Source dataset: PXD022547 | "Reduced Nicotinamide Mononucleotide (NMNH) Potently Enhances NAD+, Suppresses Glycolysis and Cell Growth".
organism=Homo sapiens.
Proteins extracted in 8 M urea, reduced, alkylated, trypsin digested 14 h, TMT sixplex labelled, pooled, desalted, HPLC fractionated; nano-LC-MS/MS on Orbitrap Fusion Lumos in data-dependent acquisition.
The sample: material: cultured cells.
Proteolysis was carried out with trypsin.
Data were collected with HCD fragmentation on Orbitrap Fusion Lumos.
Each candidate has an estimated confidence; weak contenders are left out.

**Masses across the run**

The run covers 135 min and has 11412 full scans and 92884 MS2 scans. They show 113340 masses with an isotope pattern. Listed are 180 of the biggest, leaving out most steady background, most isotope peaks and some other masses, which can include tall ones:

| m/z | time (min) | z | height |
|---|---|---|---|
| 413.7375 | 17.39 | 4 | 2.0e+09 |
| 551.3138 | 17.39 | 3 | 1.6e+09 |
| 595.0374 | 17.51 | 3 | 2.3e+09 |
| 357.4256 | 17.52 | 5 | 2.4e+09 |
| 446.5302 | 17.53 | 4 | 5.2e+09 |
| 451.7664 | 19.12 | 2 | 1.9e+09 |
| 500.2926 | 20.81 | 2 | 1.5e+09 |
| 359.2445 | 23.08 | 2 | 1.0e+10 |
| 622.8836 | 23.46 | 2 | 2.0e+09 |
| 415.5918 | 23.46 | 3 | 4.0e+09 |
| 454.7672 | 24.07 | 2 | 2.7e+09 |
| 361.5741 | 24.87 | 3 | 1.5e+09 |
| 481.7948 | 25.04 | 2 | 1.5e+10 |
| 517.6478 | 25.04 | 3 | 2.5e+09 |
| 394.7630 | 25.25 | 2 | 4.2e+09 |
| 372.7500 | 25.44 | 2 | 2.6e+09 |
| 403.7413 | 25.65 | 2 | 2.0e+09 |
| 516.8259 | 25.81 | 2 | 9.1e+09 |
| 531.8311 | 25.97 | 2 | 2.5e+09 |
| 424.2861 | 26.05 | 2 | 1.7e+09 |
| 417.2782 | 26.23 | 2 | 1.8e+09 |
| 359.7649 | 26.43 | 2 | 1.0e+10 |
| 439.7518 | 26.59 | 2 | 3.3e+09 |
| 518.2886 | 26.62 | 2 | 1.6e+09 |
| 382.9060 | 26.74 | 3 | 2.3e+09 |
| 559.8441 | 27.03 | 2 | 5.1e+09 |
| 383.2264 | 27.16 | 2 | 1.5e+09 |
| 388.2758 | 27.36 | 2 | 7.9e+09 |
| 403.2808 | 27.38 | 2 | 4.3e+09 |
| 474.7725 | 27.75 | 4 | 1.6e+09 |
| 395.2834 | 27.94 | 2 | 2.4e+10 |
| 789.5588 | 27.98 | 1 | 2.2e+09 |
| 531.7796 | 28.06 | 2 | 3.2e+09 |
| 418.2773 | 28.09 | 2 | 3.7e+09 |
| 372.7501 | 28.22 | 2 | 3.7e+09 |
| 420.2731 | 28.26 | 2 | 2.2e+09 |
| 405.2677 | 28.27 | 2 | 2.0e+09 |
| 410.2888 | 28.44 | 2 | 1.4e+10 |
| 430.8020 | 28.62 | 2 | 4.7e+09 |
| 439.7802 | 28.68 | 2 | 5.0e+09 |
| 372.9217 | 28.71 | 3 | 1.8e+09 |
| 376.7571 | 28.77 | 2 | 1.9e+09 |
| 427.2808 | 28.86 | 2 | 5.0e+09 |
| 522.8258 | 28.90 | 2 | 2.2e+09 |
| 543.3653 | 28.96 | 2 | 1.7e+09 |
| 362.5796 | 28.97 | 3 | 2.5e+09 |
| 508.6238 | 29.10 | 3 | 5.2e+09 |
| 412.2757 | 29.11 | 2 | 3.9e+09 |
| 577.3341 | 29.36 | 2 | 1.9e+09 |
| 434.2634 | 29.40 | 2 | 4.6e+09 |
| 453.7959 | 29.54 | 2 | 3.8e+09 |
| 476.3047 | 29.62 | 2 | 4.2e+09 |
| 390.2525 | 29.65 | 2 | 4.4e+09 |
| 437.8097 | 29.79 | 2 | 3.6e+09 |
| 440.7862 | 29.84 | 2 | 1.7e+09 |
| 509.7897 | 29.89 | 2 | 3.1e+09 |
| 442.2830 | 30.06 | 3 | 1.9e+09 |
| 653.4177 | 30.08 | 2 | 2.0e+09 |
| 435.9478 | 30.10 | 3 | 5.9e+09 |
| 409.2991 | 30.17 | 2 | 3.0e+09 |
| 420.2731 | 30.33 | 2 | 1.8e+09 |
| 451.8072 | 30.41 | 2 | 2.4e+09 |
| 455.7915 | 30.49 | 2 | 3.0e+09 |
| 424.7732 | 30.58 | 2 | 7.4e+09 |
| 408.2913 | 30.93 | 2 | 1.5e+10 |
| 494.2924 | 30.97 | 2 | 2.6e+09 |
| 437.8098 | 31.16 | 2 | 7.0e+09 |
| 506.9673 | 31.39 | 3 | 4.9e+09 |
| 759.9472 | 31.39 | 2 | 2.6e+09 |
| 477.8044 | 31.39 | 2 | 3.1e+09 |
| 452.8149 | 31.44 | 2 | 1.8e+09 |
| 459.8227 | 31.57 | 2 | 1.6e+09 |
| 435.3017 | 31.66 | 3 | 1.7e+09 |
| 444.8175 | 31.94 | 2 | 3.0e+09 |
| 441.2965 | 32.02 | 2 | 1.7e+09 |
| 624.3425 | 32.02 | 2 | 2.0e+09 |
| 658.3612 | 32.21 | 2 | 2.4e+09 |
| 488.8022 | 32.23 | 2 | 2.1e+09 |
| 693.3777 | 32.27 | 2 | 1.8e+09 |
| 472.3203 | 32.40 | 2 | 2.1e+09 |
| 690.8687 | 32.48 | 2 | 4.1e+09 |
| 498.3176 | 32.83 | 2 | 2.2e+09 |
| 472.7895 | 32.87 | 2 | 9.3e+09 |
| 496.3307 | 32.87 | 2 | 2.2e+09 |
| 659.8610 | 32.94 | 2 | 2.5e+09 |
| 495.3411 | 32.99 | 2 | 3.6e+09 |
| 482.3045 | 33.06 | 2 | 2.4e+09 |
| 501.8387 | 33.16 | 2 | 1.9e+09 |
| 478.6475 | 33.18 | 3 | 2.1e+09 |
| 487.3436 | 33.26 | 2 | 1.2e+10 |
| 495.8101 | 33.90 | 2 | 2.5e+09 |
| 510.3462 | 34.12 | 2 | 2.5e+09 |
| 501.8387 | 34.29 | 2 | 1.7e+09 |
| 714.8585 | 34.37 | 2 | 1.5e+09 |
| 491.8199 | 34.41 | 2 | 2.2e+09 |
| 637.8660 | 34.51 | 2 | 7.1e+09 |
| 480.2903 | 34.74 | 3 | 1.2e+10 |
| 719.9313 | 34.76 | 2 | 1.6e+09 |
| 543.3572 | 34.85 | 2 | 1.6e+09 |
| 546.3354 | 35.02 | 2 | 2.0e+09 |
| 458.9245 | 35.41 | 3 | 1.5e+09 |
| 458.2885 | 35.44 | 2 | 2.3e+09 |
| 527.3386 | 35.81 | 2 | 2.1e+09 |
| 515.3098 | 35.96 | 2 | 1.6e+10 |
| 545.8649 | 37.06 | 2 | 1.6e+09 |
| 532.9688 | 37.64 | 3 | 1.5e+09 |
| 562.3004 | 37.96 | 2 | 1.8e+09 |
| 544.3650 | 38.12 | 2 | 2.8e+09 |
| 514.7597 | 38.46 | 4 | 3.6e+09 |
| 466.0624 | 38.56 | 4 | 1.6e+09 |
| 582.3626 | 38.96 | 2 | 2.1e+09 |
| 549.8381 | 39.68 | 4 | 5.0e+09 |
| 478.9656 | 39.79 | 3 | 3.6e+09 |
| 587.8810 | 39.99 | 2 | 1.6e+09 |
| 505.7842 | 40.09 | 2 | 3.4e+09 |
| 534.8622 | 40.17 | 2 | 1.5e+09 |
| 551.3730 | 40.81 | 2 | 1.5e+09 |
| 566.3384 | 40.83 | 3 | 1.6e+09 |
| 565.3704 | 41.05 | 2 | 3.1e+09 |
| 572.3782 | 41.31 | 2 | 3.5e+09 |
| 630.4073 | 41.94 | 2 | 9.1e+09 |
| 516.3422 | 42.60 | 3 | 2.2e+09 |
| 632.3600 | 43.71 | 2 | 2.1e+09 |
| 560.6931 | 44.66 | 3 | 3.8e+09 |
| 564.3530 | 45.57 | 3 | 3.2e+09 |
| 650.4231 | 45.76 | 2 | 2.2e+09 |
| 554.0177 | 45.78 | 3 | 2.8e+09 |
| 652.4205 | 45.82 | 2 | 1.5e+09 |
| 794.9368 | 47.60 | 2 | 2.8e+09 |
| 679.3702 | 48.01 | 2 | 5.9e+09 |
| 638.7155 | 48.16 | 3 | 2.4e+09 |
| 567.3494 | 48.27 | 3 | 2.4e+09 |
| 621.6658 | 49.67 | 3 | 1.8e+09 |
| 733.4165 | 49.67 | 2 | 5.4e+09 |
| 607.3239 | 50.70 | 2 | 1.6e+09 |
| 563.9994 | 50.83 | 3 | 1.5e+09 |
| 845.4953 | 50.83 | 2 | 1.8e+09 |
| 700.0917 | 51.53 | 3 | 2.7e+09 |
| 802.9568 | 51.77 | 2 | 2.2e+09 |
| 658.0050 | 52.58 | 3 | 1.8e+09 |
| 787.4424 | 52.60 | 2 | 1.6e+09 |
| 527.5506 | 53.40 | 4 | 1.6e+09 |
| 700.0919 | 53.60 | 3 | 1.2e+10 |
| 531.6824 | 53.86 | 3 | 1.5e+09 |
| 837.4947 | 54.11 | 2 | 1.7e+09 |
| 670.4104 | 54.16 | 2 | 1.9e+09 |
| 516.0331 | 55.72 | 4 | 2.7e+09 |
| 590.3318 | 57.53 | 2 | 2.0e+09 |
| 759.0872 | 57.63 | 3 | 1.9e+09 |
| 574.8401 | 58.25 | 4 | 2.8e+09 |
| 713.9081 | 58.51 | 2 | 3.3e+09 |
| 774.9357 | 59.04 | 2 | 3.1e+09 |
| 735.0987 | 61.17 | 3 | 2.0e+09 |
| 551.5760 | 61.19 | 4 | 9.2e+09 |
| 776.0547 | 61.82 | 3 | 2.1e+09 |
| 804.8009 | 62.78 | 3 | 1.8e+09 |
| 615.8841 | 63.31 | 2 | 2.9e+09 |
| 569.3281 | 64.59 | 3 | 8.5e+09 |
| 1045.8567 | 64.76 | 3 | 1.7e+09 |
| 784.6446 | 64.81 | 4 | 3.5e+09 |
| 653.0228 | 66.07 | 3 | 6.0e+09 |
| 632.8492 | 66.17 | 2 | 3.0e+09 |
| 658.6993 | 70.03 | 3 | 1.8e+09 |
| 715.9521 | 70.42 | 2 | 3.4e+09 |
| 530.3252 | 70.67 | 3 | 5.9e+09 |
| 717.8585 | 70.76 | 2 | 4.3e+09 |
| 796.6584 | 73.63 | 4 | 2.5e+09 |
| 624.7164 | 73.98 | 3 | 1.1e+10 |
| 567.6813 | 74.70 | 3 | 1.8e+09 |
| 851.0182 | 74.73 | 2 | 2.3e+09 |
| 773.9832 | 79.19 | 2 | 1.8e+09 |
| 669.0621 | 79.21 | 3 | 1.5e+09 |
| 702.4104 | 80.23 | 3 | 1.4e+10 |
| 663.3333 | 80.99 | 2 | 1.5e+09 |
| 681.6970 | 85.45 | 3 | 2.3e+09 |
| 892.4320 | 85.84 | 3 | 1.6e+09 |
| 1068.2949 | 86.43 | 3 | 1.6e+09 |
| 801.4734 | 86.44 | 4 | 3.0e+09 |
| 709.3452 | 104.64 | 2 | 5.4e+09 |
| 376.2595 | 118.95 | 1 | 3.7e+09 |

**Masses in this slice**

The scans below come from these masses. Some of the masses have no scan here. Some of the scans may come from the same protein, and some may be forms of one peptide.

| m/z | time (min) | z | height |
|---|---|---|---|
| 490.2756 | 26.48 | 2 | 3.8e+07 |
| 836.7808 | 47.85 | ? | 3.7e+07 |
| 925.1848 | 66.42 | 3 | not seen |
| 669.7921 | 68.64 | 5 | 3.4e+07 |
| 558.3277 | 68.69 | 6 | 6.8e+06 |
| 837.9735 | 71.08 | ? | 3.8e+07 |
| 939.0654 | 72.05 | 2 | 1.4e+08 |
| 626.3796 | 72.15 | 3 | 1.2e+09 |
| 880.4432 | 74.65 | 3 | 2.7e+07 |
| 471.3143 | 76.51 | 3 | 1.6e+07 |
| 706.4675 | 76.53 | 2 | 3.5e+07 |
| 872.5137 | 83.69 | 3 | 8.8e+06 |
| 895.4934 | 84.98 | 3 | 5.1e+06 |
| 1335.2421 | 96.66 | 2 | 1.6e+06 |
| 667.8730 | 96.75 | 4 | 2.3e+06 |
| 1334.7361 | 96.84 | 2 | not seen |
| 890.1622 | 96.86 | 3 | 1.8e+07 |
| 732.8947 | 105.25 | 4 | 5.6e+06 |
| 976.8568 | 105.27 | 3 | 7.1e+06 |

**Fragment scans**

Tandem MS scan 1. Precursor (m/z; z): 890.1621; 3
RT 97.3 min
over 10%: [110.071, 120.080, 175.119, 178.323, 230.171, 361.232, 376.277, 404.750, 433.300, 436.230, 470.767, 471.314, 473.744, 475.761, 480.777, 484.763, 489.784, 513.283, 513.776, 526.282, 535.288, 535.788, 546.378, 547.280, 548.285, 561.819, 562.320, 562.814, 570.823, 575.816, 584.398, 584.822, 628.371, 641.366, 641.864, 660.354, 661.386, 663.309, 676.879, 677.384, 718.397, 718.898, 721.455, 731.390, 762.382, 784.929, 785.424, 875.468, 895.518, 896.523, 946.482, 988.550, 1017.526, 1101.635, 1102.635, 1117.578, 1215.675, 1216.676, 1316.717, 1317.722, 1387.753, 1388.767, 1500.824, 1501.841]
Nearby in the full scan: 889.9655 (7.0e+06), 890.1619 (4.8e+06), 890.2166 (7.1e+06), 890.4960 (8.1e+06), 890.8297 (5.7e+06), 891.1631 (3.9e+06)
Possible peptides: {"(tmt)-QLLHSC(cam)TVIATNILLVDEIMR": "99%"}
From: T-complex protein 1 subunit zeta (CCT6A, P40227) (or a close relative)
Labelled peaks:
110.07,imm. H
175.12,y1
230.17,intact tag
361.23,b4^2
404.75,b5^2
471.31,b2
475.76,b6-H2O^2
484.76,b6^2
526.28,b7-H2O^2
535.29,b7^2
535.79,b7^2 M+1
548.29,y4
575.82,b8-H2O^2
584.40,b3
584.82,b8^2
641.37,b9^2
641.86,b9^2 M+1
663.31,y5
676.88,b10^2
677.38,b10^2 M+1
718.40,b11-H2O^2
718.90,b11-NH3^2
721.46,b4
762.38,y6
875.47,y7
988.55,y8
1101.64,y9
1215.68,y10
1216.68,y10 M+1
1316.72,y11
1317.72,y11 M+1
1387.75,y12
1388.77,y12 M+1

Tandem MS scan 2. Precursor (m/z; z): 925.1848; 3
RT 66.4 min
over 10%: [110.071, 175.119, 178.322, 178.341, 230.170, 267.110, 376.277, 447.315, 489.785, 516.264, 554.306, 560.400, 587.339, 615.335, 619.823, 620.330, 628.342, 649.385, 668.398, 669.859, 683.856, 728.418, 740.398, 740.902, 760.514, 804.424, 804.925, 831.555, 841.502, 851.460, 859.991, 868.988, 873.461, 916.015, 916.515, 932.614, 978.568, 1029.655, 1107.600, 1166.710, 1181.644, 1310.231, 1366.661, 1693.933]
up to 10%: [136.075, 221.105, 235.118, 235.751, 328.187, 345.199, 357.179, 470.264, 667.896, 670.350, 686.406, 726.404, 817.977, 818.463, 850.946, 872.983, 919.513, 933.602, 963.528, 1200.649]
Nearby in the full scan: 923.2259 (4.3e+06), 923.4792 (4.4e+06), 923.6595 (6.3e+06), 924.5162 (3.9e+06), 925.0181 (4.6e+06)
Possible peptides: {"(tmt)-DGNVLLHEMQIQHPTASLIAK(tmt)": "99%"}
From: T-complex protein 1 subunit zeta (CCT6A, P40227)
Labelled peaks:
110.07,imm. H
230.17,intact tag
235.12,internal HP
267.11,internal HE
345.20,b1
357.18,internal PTAS
376.28,y1
447.32,y2
470.26,internal PTASL
489.79,b7^2
516.26,b3
554.31,b8^2
560.40,y3
587.34,a4
615.34,b4
619.82,b9^2
620.33,b9^2 M+1
683.86,b10^2
728.42,b5
740.40,b11^2
740.90,b11^2 M+1
760.51,y5
804.42,b12^2
804.93,b12^2 M+1
831.56,y6
841.50,b6
919.51,precursor-NH3^3
978.57,b7
1029.66,y8
1107.60,b8
1166.71,y9

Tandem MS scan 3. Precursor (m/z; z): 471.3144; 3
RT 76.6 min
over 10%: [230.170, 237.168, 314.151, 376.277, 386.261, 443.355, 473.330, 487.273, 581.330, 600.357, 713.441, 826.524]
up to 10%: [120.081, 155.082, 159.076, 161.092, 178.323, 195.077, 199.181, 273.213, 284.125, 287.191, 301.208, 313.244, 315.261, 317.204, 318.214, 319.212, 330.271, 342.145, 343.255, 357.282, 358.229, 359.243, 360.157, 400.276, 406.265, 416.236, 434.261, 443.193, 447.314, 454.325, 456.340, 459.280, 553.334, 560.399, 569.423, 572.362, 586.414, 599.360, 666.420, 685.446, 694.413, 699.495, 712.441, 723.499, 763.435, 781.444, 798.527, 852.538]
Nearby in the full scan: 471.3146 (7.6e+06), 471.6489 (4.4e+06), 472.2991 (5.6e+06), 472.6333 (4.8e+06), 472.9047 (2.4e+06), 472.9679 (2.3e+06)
Possible peptides: {"(tmt)-ADALLIIPK(tmt)": "99%"}
From: T-complex protein 1 subunit zeta (CCT6A, P40227) (or a close relative)
Labelled peaks:
230.17,intact tag
237.17,y2^2
273.21,a1
301.21,b1
376.28,y1
416.24,b2
459.28,a3
473.33,y2
487.27,b3
572.36,a4
586.41,y3
600.36,b4
685.45,a5
699.50,y4
713.44,b5
798.53,a6
826.52,b6

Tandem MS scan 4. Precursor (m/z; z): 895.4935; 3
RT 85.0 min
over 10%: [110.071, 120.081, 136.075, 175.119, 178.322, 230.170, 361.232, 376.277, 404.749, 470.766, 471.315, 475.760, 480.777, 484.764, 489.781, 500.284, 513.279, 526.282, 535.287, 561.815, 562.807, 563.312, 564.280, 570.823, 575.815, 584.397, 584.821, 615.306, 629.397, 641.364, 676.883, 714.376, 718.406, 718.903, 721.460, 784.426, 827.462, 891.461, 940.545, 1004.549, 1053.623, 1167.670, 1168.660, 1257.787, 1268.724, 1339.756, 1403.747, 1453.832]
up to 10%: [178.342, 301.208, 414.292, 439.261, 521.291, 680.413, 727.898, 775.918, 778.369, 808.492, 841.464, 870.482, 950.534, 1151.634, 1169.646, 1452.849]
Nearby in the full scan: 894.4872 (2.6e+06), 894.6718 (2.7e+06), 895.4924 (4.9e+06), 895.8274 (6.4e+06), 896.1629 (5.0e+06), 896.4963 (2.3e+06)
Against scan 1, this peptide measures about 15.99 Da heavier. The peaks in common include that scan's b4^2, b5^2, b6^2, b7^2, b8^2, b9^2, b10^2 and y1. Shifted by that mass: scan 1's y4 to 564.28, y6 to 778.37, y7 to 891.46, y8 to 1004.55, y12 to 1403.75.
Possible peptides: {"(tmt)-QLLHSC(cam)TVIATNILLVDEIM(ox)R": "99%"}
From: T-complex protein 1 subunit zeta (CCT6A, P40227) (or a close relative)
Labelled peaks:
110.07,imm. H
175.12,y1
230.17,intact tag
361.23,b4^2
404.75,b5^2
471.32,b2
475.76,b6-H2O^2
484.76,b6^2
500.28,y4-CH4SO
526.28,b7-H2O^2
535.29,b7^2
564.28,y4
575.82,b8-H2O^2
584.40,b3
584.82,b8^2
615.31,y5-CH4SO
641.36,b9^2
676.88,b10^2
714.38,y6-CH4SO
718.41,b11-H2O^2
718.90,b11-H2O^2 M+1
721.46,b4
775.92,b12-NH3^2
778.37,y6
784.43,b12^2
808.49,b5
827.46,y7-CH4SO
891.46,y7
940.55,y8-CH4SO
1004.55,y8
1167.67,y10-CH4SO
1268.72,y11-CH4SO
1339.76,y12-CH4SO
1403.75,y12
1452.85,y13-CH4SO

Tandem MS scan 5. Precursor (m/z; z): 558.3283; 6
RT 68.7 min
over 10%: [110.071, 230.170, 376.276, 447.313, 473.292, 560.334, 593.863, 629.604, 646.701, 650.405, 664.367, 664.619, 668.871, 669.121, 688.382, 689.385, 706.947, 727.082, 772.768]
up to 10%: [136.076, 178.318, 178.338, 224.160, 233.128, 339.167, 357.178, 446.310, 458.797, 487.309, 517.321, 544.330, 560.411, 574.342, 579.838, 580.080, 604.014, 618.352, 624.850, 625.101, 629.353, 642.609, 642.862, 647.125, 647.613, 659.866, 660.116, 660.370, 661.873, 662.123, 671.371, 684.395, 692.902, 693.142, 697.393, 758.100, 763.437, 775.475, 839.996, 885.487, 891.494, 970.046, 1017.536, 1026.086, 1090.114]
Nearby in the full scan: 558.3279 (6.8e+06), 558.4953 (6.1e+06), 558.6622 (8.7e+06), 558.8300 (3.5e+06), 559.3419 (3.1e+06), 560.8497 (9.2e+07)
Against scan 2, this peptide measures about 571.39 Da heavier. Recurring here: scan 2's y1 and y2. Moved by the same mass, divided by the ion's charge: that scan's b7^2 to 775.48 (b10^2 here), b8^2 to 840.00 (b11^2 here), b11^2 to 1026.09 (b14^2 here), b12^2 to 1090.11 (b15^2 here).
Possible peptides: {"(tmt)-LTK(tmt)DGNVLLHEMQIQHPTASLIAK(tmt)": "99%"}
From: T-complex protein 1 subunit zeta (CCT6A, P40227)
Labelled peaks:
110.07,imm. H
224.16,y2^2
230.17,intact tag
357.18,internal PTAS
376.28,y1
447.31,y2
458.80,b4^2
473.29,internal K(tmt)D
487.31,b5^2
517.32,b10^3
544.33,b6^2
560.33,b11^3
574.34,internal TK(tmt)D
593.86,b7^2
604.01,b12^3
646.70,b13^3
650.41,b8^2
684.40,b14^3
706.95,b9^2
727.08,b15^3
772.77,b16^3
775.48,b10^2
840.00,b11^2
891.49,b20^3
1026.09,b14^2
1090.11,b15^2

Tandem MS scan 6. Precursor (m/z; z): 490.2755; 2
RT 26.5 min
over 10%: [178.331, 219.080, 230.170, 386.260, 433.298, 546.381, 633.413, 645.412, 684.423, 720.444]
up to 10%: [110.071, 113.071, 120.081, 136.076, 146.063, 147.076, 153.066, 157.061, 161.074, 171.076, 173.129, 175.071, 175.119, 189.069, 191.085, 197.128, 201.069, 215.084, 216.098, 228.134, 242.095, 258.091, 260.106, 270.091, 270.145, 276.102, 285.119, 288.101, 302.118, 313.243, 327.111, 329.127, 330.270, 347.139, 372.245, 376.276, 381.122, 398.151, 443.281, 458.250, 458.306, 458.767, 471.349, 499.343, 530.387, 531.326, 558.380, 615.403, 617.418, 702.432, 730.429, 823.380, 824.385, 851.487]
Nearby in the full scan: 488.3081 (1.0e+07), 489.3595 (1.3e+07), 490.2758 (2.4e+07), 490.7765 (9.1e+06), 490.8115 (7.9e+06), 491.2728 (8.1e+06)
Possible peptides: {"AGMSSLK(tmt)G": "98%"}
From: T-complex protein 1 subunit zeta (CCT6A, P40227)
Labelled peaks:
147.08,internal SS-CO
157.06,internal SS-H2O
161.07,internal GM-CO
175.07,internal SS
189.07,internal GM
191.09,internal MS-CO
201.07,internal MS-H2O
219.08,internal MS
230.17,intact tag
242.10,b3-H2O
258.09,internal GMS-H2O
260.11,b3
276.10,internal GMS
329.13,b4-H2O
347.14,b4
433.30,y2
471.35,internal LK(tmt)
546.38,y3
558.38,internal SLK(tmt)
615.40,y4-H2O
633.41,y4
645.41,internal SSLK(tmt)
702.43,y5-H2O
720.44,y5
851.49,y6

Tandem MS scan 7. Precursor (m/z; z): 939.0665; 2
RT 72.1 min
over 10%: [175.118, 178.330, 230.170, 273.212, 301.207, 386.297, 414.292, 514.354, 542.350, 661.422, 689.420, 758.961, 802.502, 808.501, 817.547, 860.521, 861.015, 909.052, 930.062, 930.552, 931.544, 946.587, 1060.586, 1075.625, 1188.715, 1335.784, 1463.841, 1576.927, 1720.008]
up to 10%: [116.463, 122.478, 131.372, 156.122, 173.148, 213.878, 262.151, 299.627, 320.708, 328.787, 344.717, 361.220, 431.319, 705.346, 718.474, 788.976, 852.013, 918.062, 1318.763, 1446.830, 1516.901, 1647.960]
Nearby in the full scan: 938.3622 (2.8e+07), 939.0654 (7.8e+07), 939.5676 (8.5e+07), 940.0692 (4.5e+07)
Possible peptides: {"(tmt)-ALQFLEEVK(tmt)VSR": "99%"}
From: T-complex protein 1 subunit zeta (CCT6A, P40227)
Labelled peaks:
175.12,y1
230.17,intact tag
262.15,y2
273.21,a1
301.21,b1
361.22,y3
386.30,a2
414.29,b2
514.35,a3
542.35,b3
661.42,a4
689.42,b4
718.47,y4
758.96,b9^2
802.50,b5
808.50,b10^2
817.55,y5
852.01,b11^2
930.06,precursor-H2O^2
930.55,precursor-NH3^2
931.54,b6
946.59,y6
1060.59,b7
1075.63,y7
1188.72,y8
1318.76,y9-NH3
1335.78,y9
1446.83,y10-NH3
1463.84,y10
1516.90,b9
1576.93,y11

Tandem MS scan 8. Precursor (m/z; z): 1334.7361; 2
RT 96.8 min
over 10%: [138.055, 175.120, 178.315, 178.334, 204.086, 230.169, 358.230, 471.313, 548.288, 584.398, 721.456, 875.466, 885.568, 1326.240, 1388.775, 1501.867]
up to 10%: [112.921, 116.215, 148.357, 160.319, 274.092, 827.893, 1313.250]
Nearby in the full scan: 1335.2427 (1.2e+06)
Same neutral mass as scan 1, at another charge and at about the same time. Shared peaks include scan 1's b2, b3, b4, y1, y4 and y7.
Possible peptides: {"(tmt)-QLLHSC(cam)TVIATNILLVDEIMR": "90%"}
From: T-complex protein 1 subunit zeta (CCT6A, P40227) (or a close relative)
Labelled peaks:
175.12,y1
230.17,intact tag
358.23,b1
471.31,b2
548.29,y4
584.40,b3
721.46,b4
875.47,y7
1326.24,precursor-NH3^2

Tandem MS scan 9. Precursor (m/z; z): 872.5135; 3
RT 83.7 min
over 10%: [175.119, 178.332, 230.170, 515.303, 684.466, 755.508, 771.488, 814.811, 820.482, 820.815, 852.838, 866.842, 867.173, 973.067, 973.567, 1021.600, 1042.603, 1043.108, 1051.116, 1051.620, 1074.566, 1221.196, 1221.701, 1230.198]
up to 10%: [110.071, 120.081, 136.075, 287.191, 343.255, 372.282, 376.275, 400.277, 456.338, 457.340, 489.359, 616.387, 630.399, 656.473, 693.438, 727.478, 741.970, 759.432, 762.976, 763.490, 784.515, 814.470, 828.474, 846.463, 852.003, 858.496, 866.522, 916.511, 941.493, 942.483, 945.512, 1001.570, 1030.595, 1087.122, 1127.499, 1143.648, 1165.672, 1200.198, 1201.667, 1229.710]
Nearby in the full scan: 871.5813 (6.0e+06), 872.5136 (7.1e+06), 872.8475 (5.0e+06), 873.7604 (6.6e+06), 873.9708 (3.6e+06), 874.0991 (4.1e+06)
Possible peptides: {"(tmt)-GIDPFSLDALSK(tmt)EGIVALRR": "99%"}
From: T-complex protein 1 subunit zeta (CCT6A, P40227)
Labelled peaks:
120.08,imm. F
175.12,y1
230.17,intact tag
287.19,b1
372.28,a2
400.28,b2
515.30,b3
759.43,b5
762.98,y12-NH3^2
771.49,y12^2
784.52,y7
820.48,y13-NH3^2
846.46,b6
852.00,b12^2
866.52,precursor-H2O^3
866.84,precursor-NH3^3
867.17,precursor-NH3^3 M+1
916.51,b13^2
1001.57,b15^2
1042.60,b16-NH3^2
1043.11,b16-NH3^2 M+1
1051.12,b16^2
1051.62,b16^2 M+1
1074.57,b8
1221.20,b19^2

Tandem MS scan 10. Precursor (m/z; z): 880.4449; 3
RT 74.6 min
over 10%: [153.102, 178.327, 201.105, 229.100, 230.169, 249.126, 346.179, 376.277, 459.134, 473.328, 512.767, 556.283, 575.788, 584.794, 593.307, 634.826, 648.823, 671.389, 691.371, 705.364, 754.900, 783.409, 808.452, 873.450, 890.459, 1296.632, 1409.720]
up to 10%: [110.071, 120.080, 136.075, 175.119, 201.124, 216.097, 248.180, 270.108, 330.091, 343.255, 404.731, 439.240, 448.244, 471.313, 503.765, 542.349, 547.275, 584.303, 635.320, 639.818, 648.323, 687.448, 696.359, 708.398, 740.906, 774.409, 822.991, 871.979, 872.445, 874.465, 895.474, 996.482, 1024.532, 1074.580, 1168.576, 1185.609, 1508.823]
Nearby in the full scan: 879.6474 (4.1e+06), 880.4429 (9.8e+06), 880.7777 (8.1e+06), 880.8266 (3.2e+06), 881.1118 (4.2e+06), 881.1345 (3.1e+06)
Possible peptides: {"(tmt)-IQAEHSESGQLVGVDLNTGEPMV": "99%"}
From: T-complex protein 1 subunit zeta (CCT6A, P40227)
Labelled peaks:
110.07,imm. H
201.11,internal PM-CO
216.10,internal NT
229.10,internal PM
230.17,intact tag
249.13,y2
343.26,b1
346.18,y3
404.73,b5^2
439.24,b6-H2O^2
448.24,b6^2
471.31,b2
503.77,b7-H2O^2
512.77,b7^2
542.35,b3
547.28,b8-H2O^2
556.28,b8^2
575.79,b9-H2O^2
584.79,b9^2
639.82,b10-H2O^2
648.82,b10^2
671.39,b4
696.36,b11-H2O^2
705.36,b11^2
754.90,b12^2
774.41,b13-H2O^2
783.41,b13^2
808.45,b5
890.46,b15^2
1024.53,b7
1168.58,b9
1296.63,b10
1409.72,b11

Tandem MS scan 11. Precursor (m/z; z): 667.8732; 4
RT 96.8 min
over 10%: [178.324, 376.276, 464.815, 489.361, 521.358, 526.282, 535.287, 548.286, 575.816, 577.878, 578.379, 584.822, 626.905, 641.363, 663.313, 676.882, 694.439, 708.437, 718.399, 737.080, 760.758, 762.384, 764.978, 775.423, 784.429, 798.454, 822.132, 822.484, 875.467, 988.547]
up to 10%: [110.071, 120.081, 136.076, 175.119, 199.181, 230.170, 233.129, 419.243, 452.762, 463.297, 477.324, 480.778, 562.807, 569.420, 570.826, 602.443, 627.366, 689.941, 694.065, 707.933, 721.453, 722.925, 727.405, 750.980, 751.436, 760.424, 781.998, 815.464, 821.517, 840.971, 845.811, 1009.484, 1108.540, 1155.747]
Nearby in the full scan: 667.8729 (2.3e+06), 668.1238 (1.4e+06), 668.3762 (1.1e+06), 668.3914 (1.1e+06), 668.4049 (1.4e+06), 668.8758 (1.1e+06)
The same neutral mass as scan 1, in a different charge state. The peaks in common include scan 1's b9^2, b10^2, y1, y4, y5, y6, y7 and y8.
Possible peptides: {"(tmt)-QLLHSC(cam)TVIATNILLVDEIMR": "99%"}
From: T-complex protein 1 subunit zeta (CCT6A, P40227) (or a close relative)
Labelled peaks:
110.07,imm. H
175.12,y1
230.17,intact tag
419.24,y3
526.28,b7-H2O^2
535.29,b7^2
548.29,y4
575.82,b8-H2O^2
584.82,b8^2
641.36,b9^2
663.31,y5
676.88,b10^2
718.40,b11-H2O^2
721.45,b4
727.41,b11^2
762.38,y6
775.42,b12-H2O^2
784.43,b12^2
840.97,b13^2
875.47,y7
988.55,y8

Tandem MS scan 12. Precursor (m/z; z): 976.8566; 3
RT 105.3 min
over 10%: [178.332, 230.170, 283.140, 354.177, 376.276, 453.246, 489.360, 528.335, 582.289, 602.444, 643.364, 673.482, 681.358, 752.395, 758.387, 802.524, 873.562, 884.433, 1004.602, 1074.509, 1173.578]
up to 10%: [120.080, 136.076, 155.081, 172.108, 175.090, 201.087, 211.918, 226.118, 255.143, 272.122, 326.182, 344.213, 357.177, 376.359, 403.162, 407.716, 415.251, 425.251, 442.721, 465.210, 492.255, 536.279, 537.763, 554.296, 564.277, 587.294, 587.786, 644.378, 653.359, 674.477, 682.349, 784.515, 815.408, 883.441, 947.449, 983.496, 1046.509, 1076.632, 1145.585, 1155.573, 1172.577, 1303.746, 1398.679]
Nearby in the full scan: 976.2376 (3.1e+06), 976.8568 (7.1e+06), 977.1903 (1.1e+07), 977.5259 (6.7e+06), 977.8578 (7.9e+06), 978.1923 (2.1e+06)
Possible peptides: {"(tmt)-NAIDDGC(cam)VVPGAGAVEVAMAEALIK(tmt)": "99%"}
From: T-complex protein 1 subunit zeta (CCT6A, P40227)
Labelled peaks:
155.08,internal PG
201.09,internal AE
226.12,internal PGA
230.17,intact tag
272.12,internal AEA
283.14,internal PGAG
344.21,b1
354.18,internal PGAGA
357.18,internal GAVE
376.28,y1
403.16,internal AMAE
415.25,b2
453.25,internal PGAGAV
489.36,y2
528.34,b3
602.44,y3
643.36,b4
673.48,y4
758.39,b5
784.52,y5-H2O
802.52,y5
815.41,b6
873.56,y6
1004.60,y7
1046.51,a8
1074.51,b8
1145.59,a9
1155.57,b9-H2O
1173.58,b9
1303.75,y10
1398.68,b12

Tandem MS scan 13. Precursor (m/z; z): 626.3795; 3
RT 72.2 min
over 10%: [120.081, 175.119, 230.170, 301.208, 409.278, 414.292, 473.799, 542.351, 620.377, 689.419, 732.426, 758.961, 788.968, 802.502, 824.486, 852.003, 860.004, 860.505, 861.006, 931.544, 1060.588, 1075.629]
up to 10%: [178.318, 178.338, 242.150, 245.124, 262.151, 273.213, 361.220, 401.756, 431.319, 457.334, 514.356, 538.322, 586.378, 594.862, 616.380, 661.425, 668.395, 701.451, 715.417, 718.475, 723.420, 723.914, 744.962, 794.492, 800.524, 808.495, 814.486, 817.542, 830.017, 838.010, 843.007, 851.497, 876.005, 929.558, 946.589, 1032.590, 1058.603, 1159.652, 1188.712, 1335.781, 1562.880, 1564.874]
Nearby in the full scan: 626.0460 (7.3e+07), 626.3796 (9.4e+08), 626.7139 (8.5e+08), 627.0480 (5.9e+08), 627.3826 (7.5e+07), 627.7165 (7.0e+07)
Same neutral mass as scan 7, in a different charge state and at about the same time. Recurring here: that scan's y2, y3, y4, y5, y6, y7, y8 and y9.
Possible peptides: {"(tmt)-ALQFLEEVK(tmt)VSR": "99%"}
From: T-complex protein 1 subunit zeta (CCT6A, P40227)
Labelled peaks:
120.08,imm. F
175.12,y1
230.17,intact tag
242.15,internal LQ
245.12,y2-NH3
262.15,y2
273.21,a1
301.21,b1
361.22,y3
409.28,y5^2
414.29,b2
457.33,internal VK(tmt)
473.80,y6^2
514.36,a3
538.32,y7^2
542.35,b3
586.38,internal EVK(tmt)
594.86,y8^2
620.38,precursor-H2O^3
661.43,a4
668.40,y9^2
689.42,b4
701.45,y4-NH3
715.42,internal EEVK(tmt)
718.48,y4
723.42,y10-H2O^2
723.91,y10-NH3^2
732.43,y10^2
758.96,b9^2
788.97,y11^2
800.52,y5-NH3
802.50,b5
808.50,b10^2
817.54,y5
843.01,b11-H2O^2
852.00,b11^2
929.56,y6-NH3
931.54,b6
946.59,y6
1032.59,a7
1058.60,y7-NH3
1060.59,b7
1075.63,y7
1159.65,b8
1188.71,y8
1335.78,y9

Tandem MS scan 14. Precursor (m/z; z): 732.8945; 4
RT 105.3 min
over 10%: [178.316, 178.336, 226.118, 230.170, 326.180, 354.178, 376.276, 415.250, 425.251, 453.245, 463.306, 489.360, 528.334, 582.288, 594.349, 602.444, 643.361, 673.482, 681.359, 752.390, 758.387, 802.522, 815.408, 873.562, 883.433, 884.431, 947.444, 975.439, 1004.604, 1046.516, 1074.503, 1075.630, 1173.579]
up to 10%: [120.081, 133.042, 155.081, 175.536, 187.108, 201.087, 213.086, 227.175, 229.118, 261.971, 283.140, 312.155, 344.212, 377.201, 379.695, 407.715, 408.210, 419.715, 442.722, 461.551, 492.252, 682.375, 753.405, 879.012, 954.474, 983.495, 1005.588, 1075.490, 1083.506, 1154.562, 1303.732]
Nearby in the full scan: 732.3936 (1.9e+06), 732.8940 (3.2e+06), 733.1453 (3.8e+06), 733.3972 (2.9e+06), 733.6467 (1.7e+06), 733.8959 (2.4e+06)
Same neutral mass as scan 12, in a different charge state and at about the same time. The peaks in common include that scan's b9, y1, y2, y3, y4, y5, y6 and y7.
Possible peptides: {"(tmt)-NAIDDGC(cam)VVPGAGAVEVAMAEALIK(tmt)": "99%"}
From: T-complex protein 1 subunit zeta (CCT6A, P40227)
Labelled peaks:
133.04,imm. C(cam)
155.08,internal PG
201.09,internal AE
226.12,internal PGA
227.18,internal LI
229.12,internal ID
230.17,intact tag
283.14,internal PGAG
344.21,b1
354.18,internal PGAGA
376.28,y1
415.25,b2
453.25,internal PGAGAV
489.36,y2
528.33,b3
602.44,y3
643.36,b4
673.48,y4
758.39,b5
802.52,y5
815.41,b6
873.56,y6
947.44,a7
975.44,b7
1004.60,y7
1046.52,a8
1074.50,b8
1075.63,y8
1173.58,b9

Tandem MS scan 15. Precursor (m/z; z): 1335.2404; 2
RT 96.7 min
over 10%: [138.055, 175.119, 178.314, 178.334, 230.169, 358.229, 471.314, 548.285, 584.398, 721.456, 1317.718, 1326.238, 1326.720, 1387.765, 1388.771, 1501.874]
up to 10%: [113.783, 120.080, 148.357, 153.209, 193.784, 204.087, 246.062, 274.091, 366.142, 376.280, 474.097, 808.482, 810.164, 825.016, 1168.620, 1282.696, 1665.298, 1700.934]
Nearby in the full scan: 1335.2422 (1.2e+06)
Possible peptides: {"(tmt)-QLLHSC(cam)TVIATNILLVDEIMR with an M+1 precursor": "99%"}
From: T-complex protein 1 subunit zeta (CCT6A, P40227) (or a close relative)
Labelled peaks:
175.12,y1
230.17,intact tag
358.23,b1
471.31,b2
548.29,y4
584.40,b3
721.46,b4
808.48,b5
1168.62,b8
1326.24,precursor-NH3^2
1387.77,y12
1388.77,y12 M+1

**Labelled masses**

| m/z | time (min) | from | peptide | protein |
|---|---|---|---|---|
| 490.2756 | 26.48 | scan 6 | AGMSSLK(tmt)G | CCT6A |
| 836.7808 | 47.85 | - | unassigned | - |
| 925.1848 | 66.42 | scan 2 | (tmt)-DGNVLLHEMQIQHPTASLIAK(tmt) | CCT6A |
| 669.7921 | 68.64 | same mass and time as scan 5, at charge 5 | (tmt)-LTK(tmt)DGNVLLHEMQIQHPTASLIAK(tmt) | CCT6A |
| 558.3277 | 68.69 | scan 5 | (tmt)-LTK(tmt)DGNVLLHEMQIQHPTASLIAK(tmt) | CCT6A |
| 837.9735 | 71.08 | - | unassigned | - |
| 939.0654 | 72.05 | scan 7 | (tmt)-ALQFLEEVK(tmt)VSR | CCT6A |
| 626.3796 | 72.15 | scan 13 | (tmt)-ALQFLEEVK(tmt)VSR | CCT6A |
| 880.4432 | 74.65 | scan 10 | (tmt)-IQAEHSESGQLVGVDLNTGEPMV | CCT6A |
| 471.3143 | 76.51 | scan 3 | (tmt)-ADALLIIPK(tmt) | CCT6A (or a close relative) |
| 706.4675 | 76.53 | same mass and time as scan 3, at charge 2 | (tmt)-ADALLIIPK(tmt) | CCT6A (or a close relative) |
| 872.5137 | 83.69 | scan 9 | (tmt)-GIDPFSLDALSK(tmt)EGIVALRR | CCT6A |
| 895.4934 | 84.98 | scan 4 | (tmt)-QLLHSC(cam)TVIATNILLVDEIM(ox)R | CCT6A (or a close relative) |
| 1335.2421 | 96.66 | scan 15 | (tmt)-QLLHSC(cam)TVIATNILLVDEIMR with an M+1 precursor | CCT6A (or a close relative) |
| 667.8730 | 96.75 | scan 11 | (tmt)-QLLHSC(cam)TVIATNILLVDEIMR | CCT6A (or a close relative) |
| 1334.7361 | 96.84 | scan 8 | (tmt)-QLLHSC(cam)TVIATNILLVDEIMR | CCT6A (or a close relative) |
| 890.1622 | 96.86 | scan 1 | (tmt)-QLLHSC(cam)TVIATNILLVDEIMR | CCT6A (or a close relative) |
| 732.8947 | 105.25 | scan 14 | (tmt)-NAIDDGC(cam)VVPGAGAVEVAMAEALIK(tmt) | CCT6A |
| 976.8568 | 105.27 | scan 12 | (tmt)-NAIDDGC(cam)VVPGAGAVEVAMAEALIK(tmt) | CCT6A |

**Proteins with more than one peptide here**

- Scans 1, 2, 3, 4, 5, 6, 7, 8, 9, 10, 11, 12, 13, 14 and 15: 9 peptides of T-complex protein 1 subunit zeta (CCT6A, P40227). These scans cover residues 56-79, 130-141, 296-315, 400-424, 441-449, 466-488 and 503-531 of its 531 residues. 2 of the peptides could also come from a close relative.